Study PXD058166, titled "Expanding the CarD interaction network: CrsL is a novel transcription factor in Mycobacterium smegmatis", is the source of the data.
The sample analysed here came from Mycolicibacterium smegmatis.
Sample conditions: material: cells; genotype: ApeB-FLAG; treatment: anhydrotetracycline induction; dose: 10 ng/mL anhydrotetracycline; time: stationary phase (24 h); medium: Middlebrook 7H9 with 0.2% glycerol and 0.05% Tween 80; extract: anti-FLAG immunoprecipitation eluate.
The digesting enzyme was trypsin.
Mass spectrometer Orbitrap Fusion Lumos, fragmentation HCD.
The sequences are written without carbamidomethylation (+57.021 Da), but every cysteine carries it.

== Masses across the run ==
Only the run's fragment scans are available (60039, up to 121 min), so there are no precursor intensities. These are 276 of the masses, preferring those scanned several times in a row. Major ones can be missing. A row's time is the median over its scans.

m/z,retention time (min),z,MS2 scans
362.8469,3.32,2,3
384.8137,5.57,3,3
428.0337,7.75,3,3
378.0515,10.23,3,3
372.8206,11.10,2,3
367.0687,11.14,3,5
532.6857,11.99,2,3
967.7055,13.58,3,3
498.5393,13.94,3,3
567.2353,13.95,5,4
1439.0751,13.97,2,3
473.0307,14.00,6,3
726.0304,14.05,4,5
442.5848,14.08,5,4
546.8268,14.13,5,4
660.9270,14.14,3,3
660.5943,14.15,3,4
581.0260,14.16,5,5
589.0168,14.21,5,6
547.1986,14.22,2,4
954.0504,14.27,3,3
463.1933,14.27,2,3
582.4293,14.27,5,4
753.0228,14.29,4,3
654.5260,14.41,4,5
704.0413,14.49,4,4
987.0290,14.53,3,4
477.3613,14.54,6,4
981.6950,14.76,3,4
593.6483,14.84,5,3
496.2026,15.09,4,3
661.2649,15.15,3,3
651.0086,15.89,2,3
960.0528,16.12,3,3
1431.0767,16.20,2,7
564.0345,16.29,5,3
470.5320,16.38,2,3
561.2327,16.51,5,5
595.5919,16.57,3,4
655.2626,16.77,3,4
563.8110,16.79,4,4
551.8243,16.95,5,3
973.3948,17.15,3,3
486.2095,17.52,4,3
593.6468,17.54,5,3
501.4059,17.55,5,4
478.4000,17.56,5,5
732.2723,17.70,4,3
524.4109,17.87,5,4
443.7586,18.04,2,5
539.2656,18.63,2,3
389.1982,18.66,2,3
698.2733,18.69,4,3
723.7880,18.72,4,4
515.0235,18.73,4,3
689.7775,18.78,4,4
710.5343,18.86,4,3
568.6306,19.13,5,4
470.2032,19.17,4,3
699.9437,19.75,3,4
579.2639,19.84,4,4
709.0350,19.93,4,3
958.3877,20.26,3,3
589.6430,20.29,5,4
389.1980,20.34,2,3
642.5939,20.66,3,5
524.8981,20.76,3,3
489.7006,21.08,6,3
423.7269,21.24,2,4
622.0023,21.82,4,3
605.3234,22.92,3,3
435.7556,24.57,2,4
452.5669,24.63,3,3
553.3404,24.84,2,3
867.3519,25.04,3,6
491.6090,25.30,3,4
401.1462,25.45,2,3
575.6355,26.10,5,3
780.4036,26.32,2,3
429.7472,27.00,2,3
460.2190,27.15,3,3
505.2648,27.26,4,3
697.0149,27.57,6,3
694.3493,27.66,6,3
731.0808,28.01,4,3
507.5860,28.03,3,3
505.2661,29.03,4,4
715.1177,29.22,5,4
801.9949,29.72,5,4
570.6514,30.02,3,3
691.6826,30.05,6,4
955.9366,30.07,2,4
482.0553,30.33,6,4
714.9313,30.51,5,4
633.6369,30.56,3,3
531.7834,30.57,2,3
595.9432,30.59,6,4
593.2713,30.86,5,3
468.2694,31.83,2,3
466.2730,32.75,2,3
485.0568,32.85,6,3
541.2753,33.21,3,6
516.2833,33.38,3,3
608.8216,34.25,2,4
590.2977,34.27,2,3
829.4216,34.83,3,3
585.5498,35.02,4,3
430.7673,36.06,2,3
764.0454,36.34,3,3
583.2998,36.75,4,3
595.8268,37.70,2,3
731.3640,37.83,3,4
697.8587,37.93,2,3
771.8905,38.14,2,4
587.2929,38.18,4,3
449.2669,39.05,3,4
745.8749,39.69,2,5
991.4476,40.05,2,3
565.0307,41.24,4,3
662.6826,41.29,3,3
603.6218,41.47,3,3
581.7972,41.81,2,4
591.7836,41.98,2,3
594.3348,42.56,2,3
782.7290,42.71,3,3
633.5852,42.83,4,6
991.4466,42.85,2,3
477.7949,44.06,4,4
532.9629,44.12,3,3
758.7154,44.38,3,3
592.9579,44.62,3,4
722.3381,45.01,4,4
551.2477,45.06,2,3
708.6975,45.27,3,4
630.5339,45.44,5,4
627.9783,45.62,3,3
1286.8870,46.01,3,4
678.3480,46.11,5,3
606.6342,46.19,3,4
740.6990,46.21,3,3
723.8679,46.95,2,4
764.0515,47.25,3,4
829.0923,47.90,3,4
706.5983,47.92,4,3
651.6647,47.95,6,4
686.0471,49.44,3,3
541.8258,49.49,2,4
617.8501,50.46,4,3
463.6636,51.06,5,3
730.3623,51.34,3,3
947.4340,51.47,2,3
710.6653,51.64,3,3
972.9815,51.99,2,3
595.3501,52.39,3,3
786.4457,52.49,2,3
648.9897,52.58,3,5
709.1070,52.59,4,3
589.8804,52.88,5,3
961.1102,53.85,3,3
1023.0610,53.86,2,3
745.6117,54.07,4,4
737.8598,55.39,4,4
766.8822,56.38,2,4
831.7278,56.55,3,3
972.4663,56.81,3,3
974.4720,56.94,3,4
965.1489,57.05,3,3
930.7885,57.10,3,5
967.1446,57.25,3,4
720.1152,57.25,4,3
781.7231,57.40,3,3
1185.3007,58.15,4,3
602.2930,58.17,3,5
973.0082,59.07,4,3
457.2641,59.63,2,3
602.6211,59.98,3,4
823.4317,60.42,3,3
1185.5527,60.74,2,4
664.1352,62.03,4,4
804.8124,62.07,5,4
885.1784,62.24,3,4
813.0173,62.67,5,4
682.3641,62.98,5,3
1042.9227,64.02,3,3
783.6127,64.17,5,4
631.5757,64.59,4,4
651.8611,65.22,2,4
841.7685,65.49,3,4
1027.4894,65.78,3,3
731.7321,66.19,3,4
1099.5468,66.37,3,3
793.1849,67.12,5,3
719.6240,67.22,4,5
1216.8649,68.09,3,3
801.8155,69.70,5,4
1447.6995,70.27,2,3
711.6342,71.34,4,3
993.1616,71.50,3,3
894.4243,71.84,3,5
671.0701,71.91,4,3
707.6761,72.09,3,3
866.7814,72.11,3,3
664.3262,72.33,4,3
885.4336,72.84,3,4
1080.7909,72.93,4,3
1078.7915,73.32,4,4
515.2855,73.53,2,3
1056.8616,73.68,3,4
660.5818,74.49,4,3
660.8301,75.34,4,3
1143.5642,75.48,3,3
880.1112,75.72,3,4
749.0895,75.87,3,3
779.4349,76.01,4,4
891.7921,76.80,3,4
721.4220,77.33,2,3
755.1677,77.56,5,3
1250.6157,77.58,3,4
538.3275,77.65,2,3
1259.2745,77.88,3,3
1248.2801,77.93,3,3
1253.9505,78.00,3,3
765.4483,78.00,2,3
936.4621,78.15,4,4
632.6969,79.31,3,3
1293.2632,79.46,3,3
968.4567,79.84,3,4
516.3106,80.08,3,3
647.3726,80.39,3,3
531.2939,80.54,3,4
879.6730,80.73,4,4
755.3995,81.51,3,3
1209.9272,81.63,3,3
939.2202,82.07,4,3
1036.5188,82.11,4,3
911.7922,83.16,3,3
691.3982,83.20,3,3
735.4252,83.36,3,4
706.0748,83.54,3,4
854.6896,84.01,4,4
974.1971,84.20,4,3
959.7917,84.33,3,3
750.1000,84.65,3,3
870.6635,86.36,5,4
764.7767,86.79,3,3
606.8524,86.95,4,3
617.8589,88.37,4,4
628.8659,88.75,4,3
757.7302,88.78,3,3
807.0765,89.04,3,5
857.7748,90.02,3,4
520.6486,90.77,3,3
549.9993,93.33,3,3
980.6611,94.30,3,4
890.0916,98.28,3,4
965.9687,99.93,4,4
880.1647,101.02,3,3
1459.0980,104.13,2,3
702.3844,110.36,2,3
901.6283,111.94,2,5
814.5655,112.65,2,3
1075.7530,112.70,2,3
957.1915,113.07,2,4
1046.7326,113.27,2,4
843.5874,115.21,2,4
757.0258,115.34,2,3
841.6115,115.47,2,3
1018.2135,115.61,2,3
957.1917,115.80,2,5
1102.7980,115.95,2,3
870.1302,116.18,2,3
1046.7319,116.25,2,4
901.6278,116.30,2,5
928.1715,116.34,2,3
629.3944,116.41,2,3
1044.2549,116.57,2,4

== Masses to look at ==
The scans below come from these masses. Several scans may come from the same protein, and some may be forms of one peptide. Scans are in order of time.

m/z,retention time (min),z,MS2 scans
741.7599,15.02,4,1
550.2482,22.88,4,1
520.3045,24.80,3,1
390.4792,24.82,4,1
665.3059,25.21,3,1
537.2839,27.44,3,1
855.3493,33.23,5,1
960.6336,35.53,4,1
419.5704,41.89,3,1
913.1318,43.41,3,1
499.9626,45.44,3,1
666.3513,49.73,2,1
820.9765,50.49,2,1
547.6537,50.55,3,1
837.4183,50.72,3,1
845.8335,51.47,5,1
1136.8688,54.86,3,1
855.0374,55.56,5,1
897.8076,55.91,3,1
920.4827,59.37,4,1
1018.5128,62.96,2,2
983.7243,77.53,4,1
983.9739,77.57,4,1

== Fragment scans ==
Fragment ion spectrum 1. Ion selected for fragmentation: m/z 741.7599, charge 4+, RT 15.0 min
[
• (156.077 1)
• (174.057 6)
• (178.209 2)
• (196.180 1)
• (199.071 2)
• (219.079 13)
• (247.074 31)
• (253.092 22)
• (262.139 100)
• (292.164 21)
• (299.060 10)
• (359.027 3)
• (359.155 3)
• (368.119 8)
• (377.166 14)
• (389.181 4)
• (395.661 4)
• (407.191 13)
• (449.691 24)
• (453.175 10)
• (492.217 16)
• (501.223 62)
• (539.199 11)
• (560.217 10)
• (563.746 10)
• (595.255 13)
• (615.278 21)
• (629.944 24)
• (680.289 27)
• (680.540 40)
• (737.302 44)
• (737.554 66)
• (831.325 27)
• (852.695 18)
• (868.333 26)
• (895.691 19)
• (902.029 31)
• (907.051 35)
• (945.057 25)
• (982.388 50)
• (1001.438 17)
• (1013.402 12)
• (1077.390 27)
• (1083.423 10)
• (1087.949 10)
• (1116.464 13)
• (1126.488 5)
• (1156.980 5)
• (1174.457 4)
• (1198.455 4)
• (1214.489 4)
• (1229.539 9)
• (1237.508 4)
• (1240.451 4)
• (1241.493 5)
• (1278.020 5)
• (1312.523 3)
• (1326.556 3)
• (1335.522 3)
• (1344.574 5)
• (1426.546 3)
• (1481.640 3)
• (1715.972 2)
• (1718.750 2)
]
Assignments: no ion series assigned
Sequence: no reliable match

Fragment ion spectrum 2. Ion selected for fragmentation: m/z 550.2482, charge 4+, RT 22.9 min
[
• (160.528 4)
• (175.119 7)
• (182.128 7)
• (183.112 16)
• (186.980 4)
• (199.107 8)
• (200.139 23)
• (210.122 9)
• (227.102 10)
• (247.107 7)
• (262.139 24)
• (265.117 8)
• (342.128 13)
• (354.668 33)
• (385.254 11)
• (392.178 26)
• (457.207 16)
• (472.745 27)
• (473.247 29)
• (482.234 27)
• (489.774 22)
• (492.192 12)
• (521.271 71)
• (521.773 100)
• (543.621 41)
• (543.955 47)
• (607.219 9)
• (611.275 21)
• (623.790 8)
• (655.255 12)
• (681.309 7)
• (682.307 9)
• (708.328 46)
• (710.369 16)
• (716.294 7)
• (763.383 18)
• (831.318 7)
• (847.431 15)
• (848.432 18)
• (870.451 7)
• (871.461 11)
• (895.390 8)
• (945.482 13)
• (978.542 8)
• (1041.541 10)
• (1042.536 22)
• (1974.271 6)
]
Assignments: 175.119 -> y1 +R, 482.234 -> y4 +SGY, 611.275 -> y5 +E, 708.328 -> y6 +P, 354.668 -> y6^2+, 763.383 -> b7, 623.790 -> b12^2+, 681.309 -> b13^2+ +D
Sequence: GRHSIPDPEDAADEPESGYR - 0.90

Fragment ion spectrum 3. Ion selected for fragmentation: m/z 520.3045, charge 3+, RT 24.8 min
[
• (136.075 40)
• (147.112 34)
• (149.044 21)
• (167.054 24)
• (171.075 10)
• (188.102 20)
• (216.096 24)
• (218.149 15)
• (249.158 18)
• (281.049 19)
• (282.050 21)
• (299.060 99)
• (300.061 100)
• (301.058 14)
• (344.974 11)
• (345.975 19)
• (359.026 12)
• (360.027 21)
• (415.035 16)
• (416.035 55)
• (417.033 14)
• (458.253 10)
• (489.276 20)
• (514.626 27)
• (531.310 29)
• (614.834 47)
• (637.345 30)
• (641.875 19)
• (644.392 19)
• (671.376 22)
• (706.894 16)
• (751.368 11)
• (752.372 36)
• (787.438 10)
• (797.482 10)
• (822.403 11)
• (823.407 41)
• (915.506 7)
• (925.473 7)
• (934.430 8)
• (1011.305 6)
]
Assignments: 147.112 -> y1 +K, 218.149 -> y2 +A, 531.310 -> y5 +AEL, 644.392 -> y6 +L, 641.875 -> y11^2+, 787.438 -> b6, 915.506 -> b7 +Q, 458.253 -> b7^2+, 614.834 -> b10^2+ +LAE, 671.376 -> b11^2+ +L, 706.894 -> b12^2+ +A, 249.158 -> a2, 514.626 -> precursor-NH3^3+, 136.075 -> Y immonium
Sequence: YLRKPEQLAELAK - 0.99

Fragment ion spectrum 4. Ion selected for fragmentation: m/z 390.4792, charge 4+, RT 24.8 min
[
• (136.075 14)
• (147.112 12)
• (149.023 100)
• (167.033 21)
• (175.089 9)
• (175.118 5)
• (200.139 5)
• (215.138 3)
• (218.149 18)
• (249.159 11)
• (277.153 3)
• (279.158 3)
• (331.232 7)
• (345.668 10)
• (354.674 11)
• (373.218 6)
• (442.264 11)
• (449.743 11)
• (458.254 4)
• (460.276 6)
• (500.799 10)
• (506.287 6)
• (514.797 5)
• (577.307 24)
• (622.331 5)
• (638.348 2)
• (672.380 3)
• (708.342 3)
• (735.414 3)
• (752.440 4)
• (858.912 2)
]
Same neutral mass as scan 3, at another charge and at about the same time. Recurring here: scan 3's b7^2+, y1 and y2.
Assignments: 147.112 -> y1 +K, 218.149 -> y2 +A, 331.232 -> y3 +L, 460.276 -> y4 +E, 277.153 -> b2 +YL, 458.254 -> b7^2+, 514.797 -> b8^2+ +L, 200.139 -> y2-H2O, 442.264 -> y4-H2O, 449.743 -> b7-NH3^2+, 506.287 -> b8-NH3^2+, 249.159 -> a2, 136.075 -> Y immonium
Sequence: YLRKPEQLAELAK - 0.99

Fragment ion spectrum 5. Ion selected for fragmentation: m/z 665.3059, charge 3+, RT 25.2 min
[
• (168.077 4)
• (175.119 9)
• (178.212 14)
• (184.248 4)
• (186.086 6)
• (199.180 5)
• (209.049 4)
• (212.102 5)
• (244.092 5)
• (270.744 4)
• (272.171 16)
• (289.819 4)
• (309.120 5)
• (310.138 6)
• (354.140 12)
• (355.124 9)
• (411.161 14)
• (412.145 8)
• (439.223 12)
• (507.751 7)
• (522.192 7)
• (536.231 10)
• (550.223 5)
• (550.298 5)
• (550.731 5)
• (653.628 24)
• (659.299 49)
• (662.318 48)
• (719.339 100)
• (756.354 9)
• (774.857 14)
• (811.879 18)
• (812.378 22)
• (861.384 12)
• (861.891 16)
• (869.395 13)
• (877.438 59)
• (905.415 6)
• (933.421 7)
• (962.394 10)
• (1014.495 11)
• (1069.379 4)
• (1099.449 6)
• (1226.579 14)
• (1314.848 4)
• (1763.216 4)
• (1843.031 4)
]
Assignments: 175.119 -> y1 +R, 550.298 -> y4 +VFE, 877.438 -> y7 +PTE, 439.223 -> y7^2+, 1014.495 -> y8 +H, 507.751 -> y8^2+, 1226.579 -> y10 +PD, 662.318 -> y11^2+ +P, 719.339 -> y13^2+ +GG, 811.879 -> y15^2+ +GQ, 869.395 -> y16^2+ +D, 933.421 -> y18^2+ +GA, 186.086 -> b2 +QG, 774.857 -> y14-NH3^2+, 168.077 -> b2-H2O, 354.140 -> b4-H2O, 355.124 -> b4-NH3, 411.161 -> b5-H2O, 412.145 -> b5-NH3, 962.394 -> b11-H2O, 1099.449 -> b12-H2O, 659.299 -> precursor-H2O^3+, 212.102 -> internal GGP, 244.092 -> internal GAD, 310.138 -> internal PPD, 812.378 -> y15^2+ iso1
Sequence: QGADGQGGPPDHPTEVFER - 0.99

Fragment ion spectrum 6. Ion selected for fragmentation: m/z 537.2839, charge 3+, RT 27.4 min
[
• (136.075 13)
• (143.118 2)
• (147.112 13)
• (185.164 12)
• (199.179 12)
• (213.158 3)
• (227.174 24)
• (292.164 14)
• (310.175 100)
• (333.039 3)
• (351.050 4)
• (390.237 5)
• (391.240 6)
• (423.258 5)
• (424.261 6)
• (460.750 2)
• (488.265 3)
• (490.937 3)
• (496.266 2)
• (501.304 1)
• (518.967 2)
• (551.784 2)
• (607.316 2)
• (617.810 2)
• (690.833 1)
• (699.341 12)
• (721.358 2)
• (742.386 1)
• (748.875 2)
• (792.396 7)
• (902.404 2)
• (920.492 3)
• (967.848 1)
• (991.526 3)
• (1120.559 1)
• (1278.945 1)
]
Assignments: 607.316 -> y5, 721.358 -> y6 +N, 792.396 -> y7 +A, 920.492 -> y8 +K, 460.750 -> y8^2+, 991.526 -> y9 +A, 496.266 -> y9^2+, 1120.559 -> y10 +E, 617.810 -> y11^2+ +N, 699.341 -> y12^2+ +Y, 748.875 -> y13^2+ +V, 213.158 -> b2 +LV, 551.784 -> y10-H2O^2+, 690.833 -> y12-NH3^2+, 185.164 -> a2, 136.075 -> Y immonium
Sequence: LVYNEAKANFVEGR - 0.99

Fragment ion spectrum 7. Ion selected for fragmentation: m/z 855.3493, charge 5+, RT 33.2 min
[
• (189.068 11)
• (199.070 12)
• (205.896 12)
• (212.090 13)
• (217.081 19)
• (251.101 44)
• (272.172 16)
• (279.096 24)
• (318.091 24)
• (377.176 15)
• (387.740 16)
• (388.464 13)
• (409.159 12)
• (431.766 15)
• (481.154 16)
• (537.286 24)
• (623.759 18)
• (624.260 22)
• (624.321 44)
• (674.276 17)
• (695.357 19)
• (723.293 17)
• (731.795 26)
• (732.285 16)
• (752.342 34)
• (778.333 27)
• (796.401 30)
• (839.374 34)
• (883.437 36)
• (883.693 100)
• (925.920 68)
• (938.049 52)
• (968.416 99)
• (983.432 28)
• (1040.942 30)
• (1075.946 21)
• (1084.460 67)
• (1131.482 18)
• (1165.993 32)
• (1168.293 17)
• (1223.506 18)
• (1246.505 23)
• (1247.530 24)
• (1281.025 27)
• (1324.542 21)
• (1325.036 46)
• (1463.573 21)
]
Assignments: 272.172 -> y2 +PR, 537.286 -> y5 +GHA, 624.321 -> y6 +S, 695.357 -> y7 +A, 796.401 -> y8 +T, 883.437 -> y9 +S, 925.920 -> y17^2+, 983.432 -> y18^2+ +D, 1040.942 -> y19^2+ +D, 1084.460 -> y20^2+ +S, 1165.993 -> y21^2+ +Y, 1223.506 -> y22^2+ +D, 1281.025 -> y23^2+ +D, 1324.542 -> y24^2+ +S, 1463.573 -> y26^2+ +DY, 752.342 -> b8, 839.374 -> b9 +S, 968.416 -> b10 +E, 1131.482 -> b11 +Y, 1246.505 -> b12 +D, 623.759 -> b12^2+, 674.276 -> b13^2+ +T, 731.795 -> b14^2+ +D, 1075.946 -> y20-NH3^2+, 199.070 -> internal SE-H2O, 217.081 -> internal SE, 251.101 -> internal YS, 279.096 -> internal YD, 318.091 -> internal SDD, 481.154 -> internal DYSD, 624.260 -> b12^2+ iso1, 1325.036 -> y24^2+ iso1
Sequence: GGYRGGFGSEYDTDYSDDYSDDSPRDEYGYSTASGHAPR - 0.99

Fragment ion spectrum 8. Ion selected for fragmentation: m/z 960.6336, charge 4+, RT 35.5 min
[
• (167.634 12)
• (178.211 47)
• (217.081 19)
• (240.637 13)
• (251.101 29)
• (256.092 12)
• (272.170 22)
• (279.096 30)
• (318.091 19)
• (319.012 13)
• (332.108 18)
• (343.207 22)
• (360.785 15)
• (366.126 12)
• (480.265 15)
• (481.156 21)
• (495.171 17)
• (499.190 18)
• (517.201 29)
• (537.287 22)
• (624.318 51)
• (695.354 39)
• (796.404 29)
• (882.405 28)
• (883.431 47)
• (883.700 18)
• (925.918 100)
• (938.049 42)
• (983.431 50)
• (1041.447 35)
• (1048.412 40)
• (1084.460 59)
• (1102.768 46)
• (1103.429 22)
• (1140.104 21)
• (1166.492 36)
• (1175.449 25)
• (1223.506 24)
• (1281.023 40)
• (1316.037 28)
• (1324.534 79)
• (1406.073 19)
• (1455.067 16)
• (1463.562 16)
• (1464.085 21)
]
Relative to scan 7, this peptide measures about 433.20 Da lighter. The peaks in common include that scan's y8, y9, y17^2+, y18^2+, y20^2+, y22^2+, y23^2+ and y24^2+.
Assignments: 272.170 -> y2 +PR, 343.207 -> y3 +A, 480.265 -> y4 +H, 240.637 -> y4^2+, 537.287 -> y5 +G, 624.318 -> y6 +S, 695.354 -> y7 +A, 796.404 -> y8 +T, 883.431 -> y9 +S, 882.405 -> y16^2+, 925.918 -> y17^2+ +S, 983.431 -> y18^2+ +D, 1084.460 -> y20^2+ +SD, 1223.506 -> y22^2+ +DY, 1281.023 -> y23^2+ +D, 1324.534 -> y24^2+ +S, 1406.073 -> y25^2+ +Y, 1455.067 -> y26-NH3^2+, 517.201 -> b6-H2O, 217.081 -> internal SE, 251.101 -> internal YS, 279.096 -> internal YD, 318.091 -> internal SDD, 332.108 -> internal DTD, 366.126 -> internal DYS, 481.156 -> internal DYSD, 495.171 -> internal SEYD
Sequence: GGFGSEYDTDYSDDYSDDSPRDEYGYSTASGHAPR - 0.99

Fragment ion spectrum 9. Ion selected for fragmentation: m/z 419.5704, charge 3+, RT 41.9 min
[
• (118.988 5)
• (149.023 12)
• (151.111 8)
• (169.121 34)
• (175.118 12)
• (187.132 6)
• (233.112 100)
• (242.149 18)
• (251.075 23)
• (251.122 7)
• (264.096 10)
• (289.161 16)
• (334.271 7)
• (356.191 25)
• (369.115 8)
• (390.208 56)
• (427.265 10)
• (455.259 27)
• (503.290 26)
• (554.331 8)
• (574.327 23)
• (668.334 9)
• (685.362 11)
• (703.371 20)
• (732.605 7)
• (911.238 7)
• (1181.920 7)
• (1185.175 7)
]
Assignments: 175.118 -> y1 +R, 289.161 -> y2 +N, 390.208 -> y3 +T, 503.290 -> y4 +L, 574.327 -> y5 +A, 703.371 -> y6 +E, 242.149 -> b2 +LQ, 356.191 -> b3 +N, 455.259 -> b4 +V, 554.331 -> b5 +V, 685.362 -> y6-H2O, 427.265 -> a4
Sequence: LQNVVEALTNR - 0.99

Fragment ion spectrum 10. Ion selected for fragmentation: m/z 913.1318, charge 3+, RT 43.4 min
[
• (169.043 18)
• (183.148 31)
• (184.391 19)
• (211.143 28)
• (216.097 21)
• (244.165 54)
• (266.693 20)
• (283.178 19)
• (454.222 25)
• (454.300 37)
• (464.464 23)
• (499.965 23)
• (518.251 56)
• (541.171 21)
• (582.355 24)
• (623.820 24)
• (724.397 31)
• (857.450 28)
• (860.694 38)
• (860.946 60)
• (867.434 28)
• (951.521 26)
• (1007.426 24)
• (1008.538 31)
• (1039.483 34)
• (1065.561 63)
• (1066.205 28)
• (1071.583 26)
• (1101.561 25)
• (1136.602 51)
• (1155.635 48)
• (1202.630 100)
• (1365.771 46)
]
Assignments: 724.397 -> y6, 951.521 -> y9 +GAV, 1008.538 -> y10 +G, 1065.561 -> y11 +G, 1136.602 -> y12 +A, 857.450 -> b8, 1071.583 -> b10 +TL
Sequence: ARSEVLNSTLEDQSAAGGGAVSFTTLR - 0.90

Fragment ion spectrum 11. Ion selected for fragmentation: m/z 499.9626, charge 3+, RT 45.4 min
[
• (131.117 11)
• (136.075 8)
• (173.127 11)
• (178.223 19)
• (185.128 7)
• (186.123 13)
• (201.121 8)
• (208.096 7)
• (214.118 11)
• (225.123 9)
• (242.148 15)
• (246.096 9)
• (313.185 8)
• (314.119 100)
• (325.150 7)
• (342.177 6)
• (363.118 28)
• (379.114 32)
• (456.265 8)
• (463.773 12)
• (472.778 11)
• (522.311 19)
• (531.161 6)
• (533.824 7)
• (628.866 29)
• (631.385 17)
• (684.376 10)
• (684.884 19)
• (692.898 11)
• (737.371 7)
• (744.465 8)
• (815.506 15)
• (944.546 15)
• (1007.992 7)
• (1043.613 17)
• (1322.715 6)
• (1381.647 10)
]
Compared with scan 9, the neutral mass is about 241.18 Da heavier. Shared peaks include that scan's b2. Shifted by that mass: scan 9's y3 to 631.385 (y5 here), y4 to 744.465 (y6 here), y5 to 815.506 (y7 here), y6 to 944.546 (y8 here).
Assignments: 631.385 -> y5, 744.465 -> y6 +L, 815.506 -> y7 +A, 944.546 -> y8 +E, 472.778 -> y8^2+, 1043.613 -> y9 +V, 522.311 -> y9^2+, 628.866 -> y11^2+ +NV, 692.898 -> y12^2+ +Q, 242.148 -> b2 +LQ, 463.773 -> y8-H2O^2+, 684.376 -> y12-NH3^2+, 225.123 -> b2-NH3, 737.371 -> b7-NH3, 313.185 -> internal NVV, 342.177 -> internal QNV
Sequence: LQNVVEALTNRLK - 0.99

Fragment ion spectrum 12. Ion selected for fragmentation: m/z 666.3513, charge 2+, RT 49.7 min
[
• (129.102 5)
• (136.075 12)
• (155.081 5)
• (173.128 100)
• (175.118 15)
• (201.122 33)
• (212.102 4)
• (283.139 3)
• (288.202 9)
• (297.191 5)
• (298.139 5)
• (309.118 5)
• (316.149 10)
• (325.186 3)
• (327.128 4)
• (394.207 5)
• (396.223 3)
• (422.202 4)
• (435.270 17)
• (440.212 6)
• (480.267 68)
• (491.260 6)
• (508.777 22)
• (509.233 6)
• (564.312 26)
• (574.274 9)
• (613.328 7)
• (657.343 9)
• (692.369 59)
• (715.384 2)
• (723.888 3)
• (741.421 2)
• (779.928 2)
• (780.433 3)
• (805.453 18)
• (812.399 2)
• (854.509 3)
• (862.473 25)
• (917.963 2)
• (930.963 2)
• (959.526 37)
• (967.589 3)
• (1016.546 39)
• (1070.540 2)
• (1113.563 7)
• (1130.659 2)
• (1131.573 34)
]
Assignments: 175.118 -> y1 +R, 288.202 -> y2 +I, 435.270 -> y3 +F, 564.312 -> y4 +E, 692.369 -> y5 +Q, 805.453 -> y6 +L, 862.473 -> y7 +G, 959.526 -> y8 +P, 480.267 -> y8^2+, 1016.546 -> y9 +G, 508.777 -> y9^2+, 1131.573 -> y10 +D, 201.122 -> b2 +SL, 316.149 -> b3 +D, 1113.563 -> y10-H2O, 298.139 -> b3-H2O, 509.233 -> b6-H2O, 173.128 -> a2, 657.343 -> precursor-H2O^2+, 155.081 -> internal GP, 212.102 -> internal GPG, 325.186 -> internal GPGL, 327.128 -> internal DGPG, 396.223 -> internal PGLQ
Sequence: SLDGPGLQEFIR - 0.99

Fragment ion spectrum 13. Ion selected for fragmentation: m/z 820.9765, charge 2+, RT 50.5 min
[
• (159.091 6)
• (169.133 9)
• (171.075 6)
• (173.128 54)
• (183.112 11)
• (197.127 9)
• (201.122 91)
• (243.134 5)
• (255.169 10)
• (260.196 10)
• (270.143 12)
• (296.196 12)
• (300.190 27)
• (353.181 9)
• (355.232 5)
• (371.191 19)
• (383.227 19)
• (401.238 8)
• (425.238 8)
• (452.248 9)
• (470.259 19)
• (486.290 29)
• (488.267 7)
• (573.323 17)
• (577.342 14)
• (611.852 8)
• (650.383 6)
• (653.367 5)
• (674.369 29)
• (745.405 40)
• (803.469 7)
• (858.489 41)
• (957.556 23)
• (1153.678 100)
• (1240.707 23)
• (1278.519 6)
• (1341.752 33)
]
Assignments: 260.196 -> y2 +LK, 486.290 -> y4 +PE, 573.323 -> y5 +S, 674.369 -> y6 +T, 745.405 -> y7 +A, 858.489 -> y8 +L, 957.556 -> y9 +V, 1153.678 -> y11 +PV, 577.342 -> y11^2+, 1240.707 -> y12 +S, 1341.752 -> y13 +T, 201.122 -> b2 +SL, 300.190 -> b3 +V, 401.238 -> b4 +T, 488.267 -> b5 +S, 611.852 -> y12-H2O^2+, 183.112 -> b2-H2O, 383.227 -> b4-H2O, 470.259 -> b5-H2O, 173.128 -> a2, 169.133 -> internal PV-CO, 197.127 -> internal PV, 243.134 -> internal EL, 296.196 -> internal PVV
Sequence: SLVTSPVVLATSPELK - 0.99

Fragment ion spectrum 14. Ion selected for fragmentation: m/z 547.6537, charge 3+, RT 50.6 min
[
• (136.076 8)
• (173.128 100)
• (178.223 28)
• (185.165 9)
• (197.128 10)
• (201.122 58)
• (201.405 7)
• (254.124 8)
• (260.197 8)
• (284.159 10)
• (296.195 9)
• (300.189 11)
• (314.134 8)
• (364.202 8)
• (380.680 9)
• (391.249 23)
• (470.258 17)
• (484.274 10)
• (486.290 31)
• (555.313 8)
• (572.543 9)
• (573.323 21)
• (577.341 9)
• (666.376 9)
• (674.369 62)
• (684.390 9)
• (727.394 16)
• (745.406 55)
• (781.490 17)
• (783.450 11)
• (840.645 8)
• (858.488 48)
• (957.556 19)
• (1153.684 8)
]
Same neutral mass as scan 13, in a different charge state and at about the same time. Recurring here: scan 13's y4, y5, y6, y7, y8, y9, y11 and y11^2+.
Assignments: 260.197 -> y2 +LK, 486.290 -> y4 +PE, 573.323 -> y5 +S, 674.369 -> y6 +T, 745.406 -> y7 +A, 858.488 -> y8 +L, 957.556 -> y9 +V, 1153.684 -> y11 +PV, 577.341 -> y11^2+, 201.122 -> b2 +SL, 300.189 -> b3 +V, 684.390 -> b7, 783.450 -> b8 +V, 555.313 -> y5-H2O, 727.394 -> y7-H2O, 364.202 -> y7-H2O^2+, 470.258 -> b5-H2O, 666.376 -> b7-H2O, 173.128 -> a2, 197.128 -> internal PV, 284.159 -> internal SPV, 296.195 -> internal PVV, 314.134 -> internal SPE
Sequence: SLVTSPVVLATSPELK - 0.99

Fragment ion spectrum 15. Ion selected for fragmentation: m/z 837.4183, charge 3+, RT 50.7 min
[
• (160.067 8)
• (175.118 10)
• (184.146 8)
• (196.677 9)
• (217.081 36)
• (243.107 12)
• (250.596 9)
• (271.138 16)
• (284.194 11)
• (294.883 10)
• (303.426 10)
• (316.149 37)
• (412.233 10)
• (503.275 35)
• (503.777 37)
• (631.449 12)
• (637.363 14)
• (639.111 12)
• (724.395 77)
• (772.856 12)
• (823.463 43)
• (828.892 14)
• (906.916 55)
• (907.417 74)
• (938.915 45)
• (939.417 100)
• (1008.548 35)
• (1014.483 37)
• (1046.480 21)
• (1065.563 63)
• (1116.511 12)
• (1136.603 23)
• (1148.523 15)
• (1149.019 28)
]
Compared with scan 10, this peptide measures about 227.14 Da lighter. Shared peaks include that scan's y6, y10, y11 and y12.
Assignments: 175.118 -> y1 +R, 637.363 -> y5, 724.395 -> y6 +S, 823.463 -> y7 +V, 412.233 -> y7^2+, 1008.548 -> y10 +GGA, 1065.563 -> y11 +G, 1136.603 -> y12 +A, 217.081 -> b2 +SE, 316.149 -> b3 +V, 243.107 -> internal AGGG
Sequence: SEVLNSTLEDQSAAGGGAVSFTTLR - 0.90

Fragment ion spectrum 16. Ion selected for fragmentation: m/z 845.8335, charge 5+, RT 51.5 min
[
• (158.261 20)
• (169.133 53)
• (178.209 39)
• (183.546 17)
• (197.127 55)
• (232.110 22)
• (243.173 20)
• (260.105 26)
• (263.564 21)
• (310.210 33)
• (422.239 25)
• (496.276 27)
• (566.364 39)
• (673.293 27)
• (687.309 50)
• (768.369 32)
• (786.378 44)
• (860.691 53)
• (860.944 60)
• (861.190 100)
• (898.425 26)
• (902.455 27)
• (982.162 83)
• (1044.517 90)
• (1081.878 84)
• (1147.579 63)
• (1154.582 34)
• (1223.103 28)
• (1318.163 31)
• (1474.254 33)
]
Assignments: 1147.579 -> y11, 1154.582 -> y21^2+, 1223.103 -> y22^2+ +H, 982.162 -> y27^3+, 1081.878 -> y30^3+ +IAD, 260.105 -> b2 +CV, 687.309 -> b7, 786.378 -> b8 +V, 768.369 -> b8-H2O, 232.110 -> a2, 310.210 -> internal PVI, 496.276 -> internal PVIAD
Sequence: CVAGEIGVPVIADPTISTHIESLANKYNQSASPVGDKCVK - 0.60

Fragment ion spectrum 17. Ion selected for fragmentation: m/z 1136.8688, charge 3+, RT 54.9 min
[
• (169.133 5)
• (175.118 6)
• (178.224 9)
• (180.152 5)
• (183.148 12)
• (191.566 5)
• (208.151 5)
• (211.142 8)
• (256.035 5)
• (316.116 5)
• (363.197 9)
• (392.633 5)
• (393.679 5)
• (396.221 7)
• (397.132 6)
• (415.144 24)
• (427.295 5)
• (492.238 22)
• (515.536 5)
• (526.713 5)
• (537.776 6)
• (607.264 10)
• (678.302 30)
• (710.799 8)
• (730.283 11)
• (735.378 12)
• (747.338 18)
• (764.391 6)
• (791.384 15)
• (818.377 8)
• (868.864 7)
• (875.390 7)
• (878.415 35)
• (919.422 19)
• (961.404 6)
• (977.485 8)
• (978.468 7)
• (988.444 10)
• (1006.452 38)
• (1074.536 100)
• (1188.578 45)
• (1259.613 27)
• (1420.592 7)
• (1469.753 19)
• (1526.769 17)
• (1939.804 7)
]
Assignments: 175.118 -> y1 +R, 363.197 -> y3 +ST, 492.238 -> y4 +E, 607.264 -> y5 +D, 678.302 -> y6 +A, 791.384 -> y7 +I, 878.415 -> y8 +S, 977.485 -> y9 +V, 1074.536 -> y10 +P, 537.776 -> y10^2+, 1188.578 -> y11 +N, 1259.613 -> y12 +A, 1469.753 -> y14 +PI, 735.378 -> y14^2+, 1526.769 -> y15 +G, 747.338 -> b7, 818.377 -> b8 +A, 919.422 -> b9 +T, 1006.452 -> b10 +S, 1420.592 -> b14, 710.799 -> b14^2+, 1939.804 -> b19, 988.444 -> b10-H2O, 961.404 -> b19-H2O^2+, 183.148 -> internal PI-CO, 211.142 -> internal PI, 396.221 -> internal PIAN, 415.144 -> internal PDSD
Sequence: AGFRAEDATSPDSDVTDFGPIANPVSIADESTR - 0.99

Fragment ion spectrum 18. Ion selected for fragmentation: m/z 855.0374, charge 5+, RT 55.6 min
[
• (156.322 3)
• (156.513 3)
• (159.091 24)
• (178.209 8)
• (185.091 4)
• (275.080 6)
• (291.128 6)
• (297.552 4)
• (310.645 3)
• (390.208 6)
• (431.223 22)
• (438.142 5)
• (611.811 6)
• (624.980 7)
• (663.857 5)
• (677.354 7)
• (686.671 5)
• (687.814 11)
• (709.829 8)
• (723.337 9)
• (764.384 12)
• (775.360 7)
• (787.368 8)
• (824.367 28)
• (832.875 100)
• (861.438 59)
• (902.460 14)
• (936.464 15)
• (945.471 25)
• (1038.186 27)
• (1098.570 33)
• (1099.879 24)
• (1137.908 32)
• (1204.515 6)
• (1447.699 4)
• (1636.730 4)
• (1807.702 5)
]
Assignments: 390.208 -> y4, 677.354 -> y7 +SSI, 764.384 -> y8 +S, 861.438 -> y9 +P, 431.223 -> y9^2+, 1098.570 -> y21^2+, 663.857 -> b12^2+, 945.471 -> b18^2+, 1099.879 -> b30^3+, 936.464 -> b18-H2O^2+, 185.091 -> internal PS, 159.091 -> W immonium
Sequence: VRVQSAESDRVVSGFANSWPSELGDRPALWIPSSSIGSAR - 0.60

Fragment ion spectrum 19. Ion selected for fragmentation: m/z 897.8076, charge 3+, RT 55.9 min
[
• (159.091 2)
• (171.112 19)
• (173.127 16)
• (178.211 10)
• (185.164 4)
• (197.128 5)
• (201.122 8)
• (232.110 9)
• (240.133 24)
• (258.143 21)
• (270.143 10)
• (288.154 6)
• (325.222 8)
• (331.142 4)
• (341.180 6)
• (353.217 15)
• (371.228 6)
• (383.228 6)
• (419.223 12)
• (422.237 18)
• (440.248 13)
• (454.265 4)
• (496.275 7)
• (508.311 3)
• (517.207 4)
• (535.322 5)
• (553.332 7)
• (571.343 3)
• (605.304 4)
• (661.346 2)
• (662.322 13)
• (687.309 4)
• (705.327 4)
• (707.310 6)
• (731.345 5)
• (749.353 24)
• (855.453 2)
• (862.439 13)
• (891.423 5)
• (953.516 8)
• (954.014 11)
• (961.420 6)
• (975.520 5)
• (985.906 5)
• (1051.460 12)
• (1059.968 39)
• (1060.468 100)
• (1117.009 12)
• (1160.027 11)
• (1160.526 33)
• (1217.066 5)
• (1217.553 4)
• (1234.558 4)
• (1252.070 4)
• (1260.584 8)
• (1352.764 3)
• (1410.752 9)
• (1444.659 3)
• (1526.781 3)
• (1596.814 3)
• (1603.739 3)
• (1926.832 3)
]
Assignments: 661.346 -> y6, 1410.752 -> y13, 1596.814 -> y15 +AD, 855.453 -> y16^2+ +I, 953.516 -> y18^2+ +PV, 331.142 -> b3 +CVA, 517.207 -> b5 +GE, 687.309 -> b7 +IG, 258.143 -> y5-NH3^2+, 232.110 -> a2, 954.014 -> y18^2+ iso1
Sequence: CVAGEIGVPVIADPTISTHIESLANK - 0.90

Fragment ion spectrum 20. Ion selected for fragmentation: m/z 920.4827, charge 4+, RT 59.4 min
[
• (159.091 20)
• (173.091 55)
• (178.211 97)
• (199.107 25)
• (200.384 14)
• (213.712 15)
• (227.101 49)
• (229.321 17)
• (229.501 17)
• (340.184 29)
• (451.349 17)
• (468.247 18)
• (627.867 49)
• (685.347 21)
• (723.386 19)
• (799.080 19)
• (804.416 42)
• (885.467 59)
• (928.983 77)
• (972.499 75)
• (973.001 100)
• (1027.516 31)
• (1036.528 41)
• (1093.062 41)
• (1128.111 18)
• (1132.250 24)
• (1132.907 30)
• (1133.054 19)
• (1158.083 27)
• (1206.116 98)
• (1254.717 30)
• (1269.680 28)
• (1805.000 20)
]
Assignments: 1254.717 -> y11, 627.867 -> y11^2+, 885.467 -> y16^2+, 928.983 -> y17^2+ +S, 972.499 -> y18^2+ +S, 1036.528 -> y19^2+ +Q, 1093.062 -> y20^2+ +L, 1206.116 -> y22^2+ +PE, 173.091 -> b2 +TA, 199.107 -> internal PT, 227.101 -> internal PE, 340.184 -> internal LPE, 159.091 -> W immonium, 973.001 -> y18^2+ iso1
Sequence: TALGQQNWQKLPELQSSPTAMDGLRLPNWGTLK - 0.90

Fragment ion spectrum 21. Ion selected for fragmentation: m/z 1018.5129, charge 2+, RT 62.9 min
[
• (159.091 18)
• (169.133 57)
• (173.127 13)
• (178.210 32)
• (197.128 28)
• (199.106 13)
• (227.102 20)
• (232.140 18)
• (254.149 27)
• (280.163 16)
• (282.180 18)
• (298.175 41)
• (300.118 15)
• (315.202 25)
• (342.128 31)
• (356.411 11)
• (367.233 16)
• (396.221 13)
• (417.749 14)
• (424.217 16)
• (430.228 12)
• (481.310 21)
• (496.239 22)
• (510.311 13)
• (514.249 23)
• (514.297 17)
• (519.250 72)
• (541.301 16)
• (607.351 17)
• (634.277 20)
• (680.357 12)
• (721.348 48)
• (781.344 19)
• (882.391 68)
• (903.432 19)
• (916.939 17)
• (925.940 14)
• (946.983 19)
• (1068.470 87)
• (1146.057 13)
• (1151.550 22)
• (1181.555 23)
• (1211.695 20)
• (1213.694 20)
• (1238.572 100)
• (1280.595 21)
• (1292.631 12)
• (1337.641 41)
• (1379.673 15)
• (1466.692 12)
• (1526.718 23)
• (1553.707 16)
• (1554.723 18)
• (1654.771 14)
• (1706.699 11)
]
Assignments: 232.140 -> y2 +GR, 519.250 -> y5 +GTE, 634.277 -> y6 +D, 781.344 -> y7 +F, 882.391 -> y8 +T, 1068.470 -> y9 +W, 1181.555 -> y10 +L, 1238.572 -> y11 +G, 1337.641 -> y12 +V, 1466.692 -> y13 +E, 1553.707 -> y14 +S, 1654.771 -> y15 +T, 925.940 -> y17^2+ +PV, 282.180 -> b3 +ALP, 916.939 -> y17-H2O^2+, 680.357 -> b7-H2O, 169.133 -> internal PV-CO, 197.128 -> internal PV, 280.163 -> internal PVT-H2O, 298.175 -> internal PVT, 514.249 -> internal PVTSE, 159.091 -> W immonium, 1554.723 -> y14 iso1
Sequence: ALPVTSEVGLWTFDGTEGR picked at isotope +1 - 0.99

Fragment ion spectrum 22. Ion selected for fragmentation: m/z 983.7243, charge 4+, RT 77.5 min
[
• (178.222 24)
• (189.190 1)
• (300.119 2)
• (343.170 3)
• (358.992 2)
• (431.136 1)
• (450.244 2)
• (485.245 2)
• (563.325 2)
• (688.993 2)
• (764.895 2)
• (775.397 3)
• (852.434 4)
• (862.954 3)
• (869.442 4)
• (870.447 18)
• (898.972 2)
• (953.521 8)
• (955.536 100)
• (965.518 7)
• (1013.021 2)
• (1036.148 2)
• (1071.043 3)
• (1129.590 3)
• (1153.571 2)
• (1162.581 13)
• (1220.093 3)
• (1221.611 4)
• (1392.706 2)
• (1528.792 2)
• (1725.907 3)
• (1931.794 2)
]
Assignments: 450.244 -> y3 +FQR, 563.325 -> y4 +L, 1221.611 -> y10, 1528.792 -> y13 +HAV, 764.895 -> y13^2+, 862.954 -> y15^2+ +PV, 1013.021 -> y19^2+, 1162.581 -> y22^2+ +PSD, 775.397 -> y22^3+, 1220.093 -> y23^2+ +D, 1153.571 -> y22-H2O^2+
Sequence: LDDAELSTAFDAMLDPSDSAAAPVHAVATTEQQLFQR - 0.60

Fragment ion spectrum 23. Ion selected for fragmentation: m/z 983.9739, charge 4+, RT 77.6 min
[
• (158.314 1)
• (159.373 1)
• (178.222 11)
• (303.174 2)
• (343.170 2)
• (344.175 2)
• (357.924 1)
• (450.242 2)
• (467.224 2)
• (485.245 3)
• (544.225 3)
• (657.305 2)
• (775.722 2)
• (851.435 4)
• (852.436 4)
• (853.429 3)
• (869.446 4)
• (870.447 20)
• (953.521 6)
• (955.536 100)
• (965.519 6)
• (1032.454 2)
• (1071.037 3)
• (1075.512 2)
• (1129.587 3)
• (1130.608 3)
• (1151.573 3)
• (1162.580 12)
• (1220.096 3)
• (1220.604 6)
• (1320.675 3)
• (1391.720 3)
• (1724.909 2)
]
Assignments: 303.174 -> y2 +QR, 450.242 -> y3 +F, 1320.675 -> y11, 1391.720 -> y12 +A, 1724.909 -> y15 +PVH, 1162.580 -> y22^2+, 1220.096 -> y23^2+ +D, 851.435 -> y24^3+ +L, 544.225 -> b5, 657.305 -> b6 +L, 1220.604 -> y23^2+ iso1
Sequence: LDDAELSTAFDAMLDPSDSAAAPVHAVATTEQQLFQR picked at isotope +1 - 0.90

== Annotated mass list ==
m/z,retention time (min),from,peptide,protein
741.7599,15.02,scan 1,not assigned,-
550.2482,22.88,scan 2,GRHSIPDPEDAADEPESGYR,"von Willebrand factor, type A (I7GBT4)"
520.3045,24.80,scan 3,YLRKPEQLAELAK,"von Willebrand factor, type A (I7GBT4)"
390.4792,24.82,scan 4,YLRKPEQLAELAK,"von Willebrand factor, type A (I7GBT4)"
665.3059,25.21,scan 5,QGADGQGGPPDHPTEVFER,"von Willebrand factor, type A (I7GBT4)"
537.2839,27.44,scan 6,LVYNEAKANFVEGR,"von Willebrand factor, type A (I7GBT4)"
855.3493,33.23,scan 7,GGYRGGFGSEYDTDYSDDYSDDSPRDEYGYSTASGHAPR,"von Willebrand factor, type A (I7GBT4)"
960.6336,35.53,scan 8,GGFGSEYDTDYSDDYSDDSPRDEYGYSTASGHAPR,"von Willebrand factor, type A (I7GBT4)"
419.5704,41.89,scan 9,LQNVVEALTNR,"von Willebrand factor, type A (I7GBT4)"
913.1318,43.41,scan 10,ARSEVLNSTLEDQSAAGGGAVSFTTLR,"von Willebrand factor, type A (I7GBT4)"
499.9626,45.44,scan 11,LQNVVEALTNRLK,"von Willebrand factor, type A (I7GBT4)"
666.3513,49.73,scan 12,SLDGPGLQEFIR,"von Willebrand factor, type A (I7GBT4)"
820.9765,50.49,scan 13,SLVTSPVVLATSPELK,"von Willebrand factor, type A (I7GBT4)"
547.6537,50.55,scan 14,SLVTSPVVLATSPELK,"von Willebrand factor, type A (I7GBT4)"
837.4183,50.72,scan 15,SEVLNSTLEDQSAAGGGAVSFTTLR,"von Willebrand factor, type A (I7GBT4)"
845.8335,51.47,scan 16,CVAGEIGVPVIADPTISTHIESLANKYNQSASPVGDKCVK (uncertain),"von Willebrand factor, type A (I7GBT4), if the peptide is right"
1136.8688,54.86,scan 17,AGFRAEDATSPDSDVTDFGPIANPVSIADESTR,"von Willebrand factor, type A (I7GBT4)"
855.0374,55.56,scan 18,VRVQSAESDRVVSGFANSWPSELGDRPALWIPSSSIGSAR (uncertain),"von Willebrand factor, type A (I7GBT4), if the peptide is right"
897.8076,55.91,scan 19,CVAGEIGVPVIADPTISTHIESLANK,"von Willebrand factor, type A (I7GBT4)"
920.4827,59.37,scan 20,TALGQQNWQKLPELQSSPTAMDGLRLPNWGTLK,"von Willebrand factor, type A (I7GBT4)"
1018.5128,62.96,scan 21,ALPVTSEVGLWTFDGTEGR picked at isotope +1,"von Willebrand factor, type A (I7GBT4)"
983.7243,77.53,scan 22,LDDAELSTAFDAMLDPSDSAAAPVHAVATTEQQLFQR (uncertain),"von Willebrand factor, type A (I7GBT4), if the peptide is right"
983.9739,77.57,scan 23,LDDAELSTAFDAMLDPSDSAAAPVHAVATTEQQLFQR picked at isotope +1,"von Willebrand factor, type A (I7GBT4)"

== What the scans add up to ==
- Scans 2, 3, 4, 5, 6, 7, 8, 9, 10, 11, 12, 13, 14, 15, 17, 19, 20, 21 and 23: 17 peptides of von Willebrand factor, type A (MSMEI_3556, I7GBT4). These scans cover residues 2-40, 104-142, 239-264, 333-381, 428-464, 513-558, 592-623, 639-679 and 695-706 of its 762 residues. Scans 16, 18 and 22 may belong here too.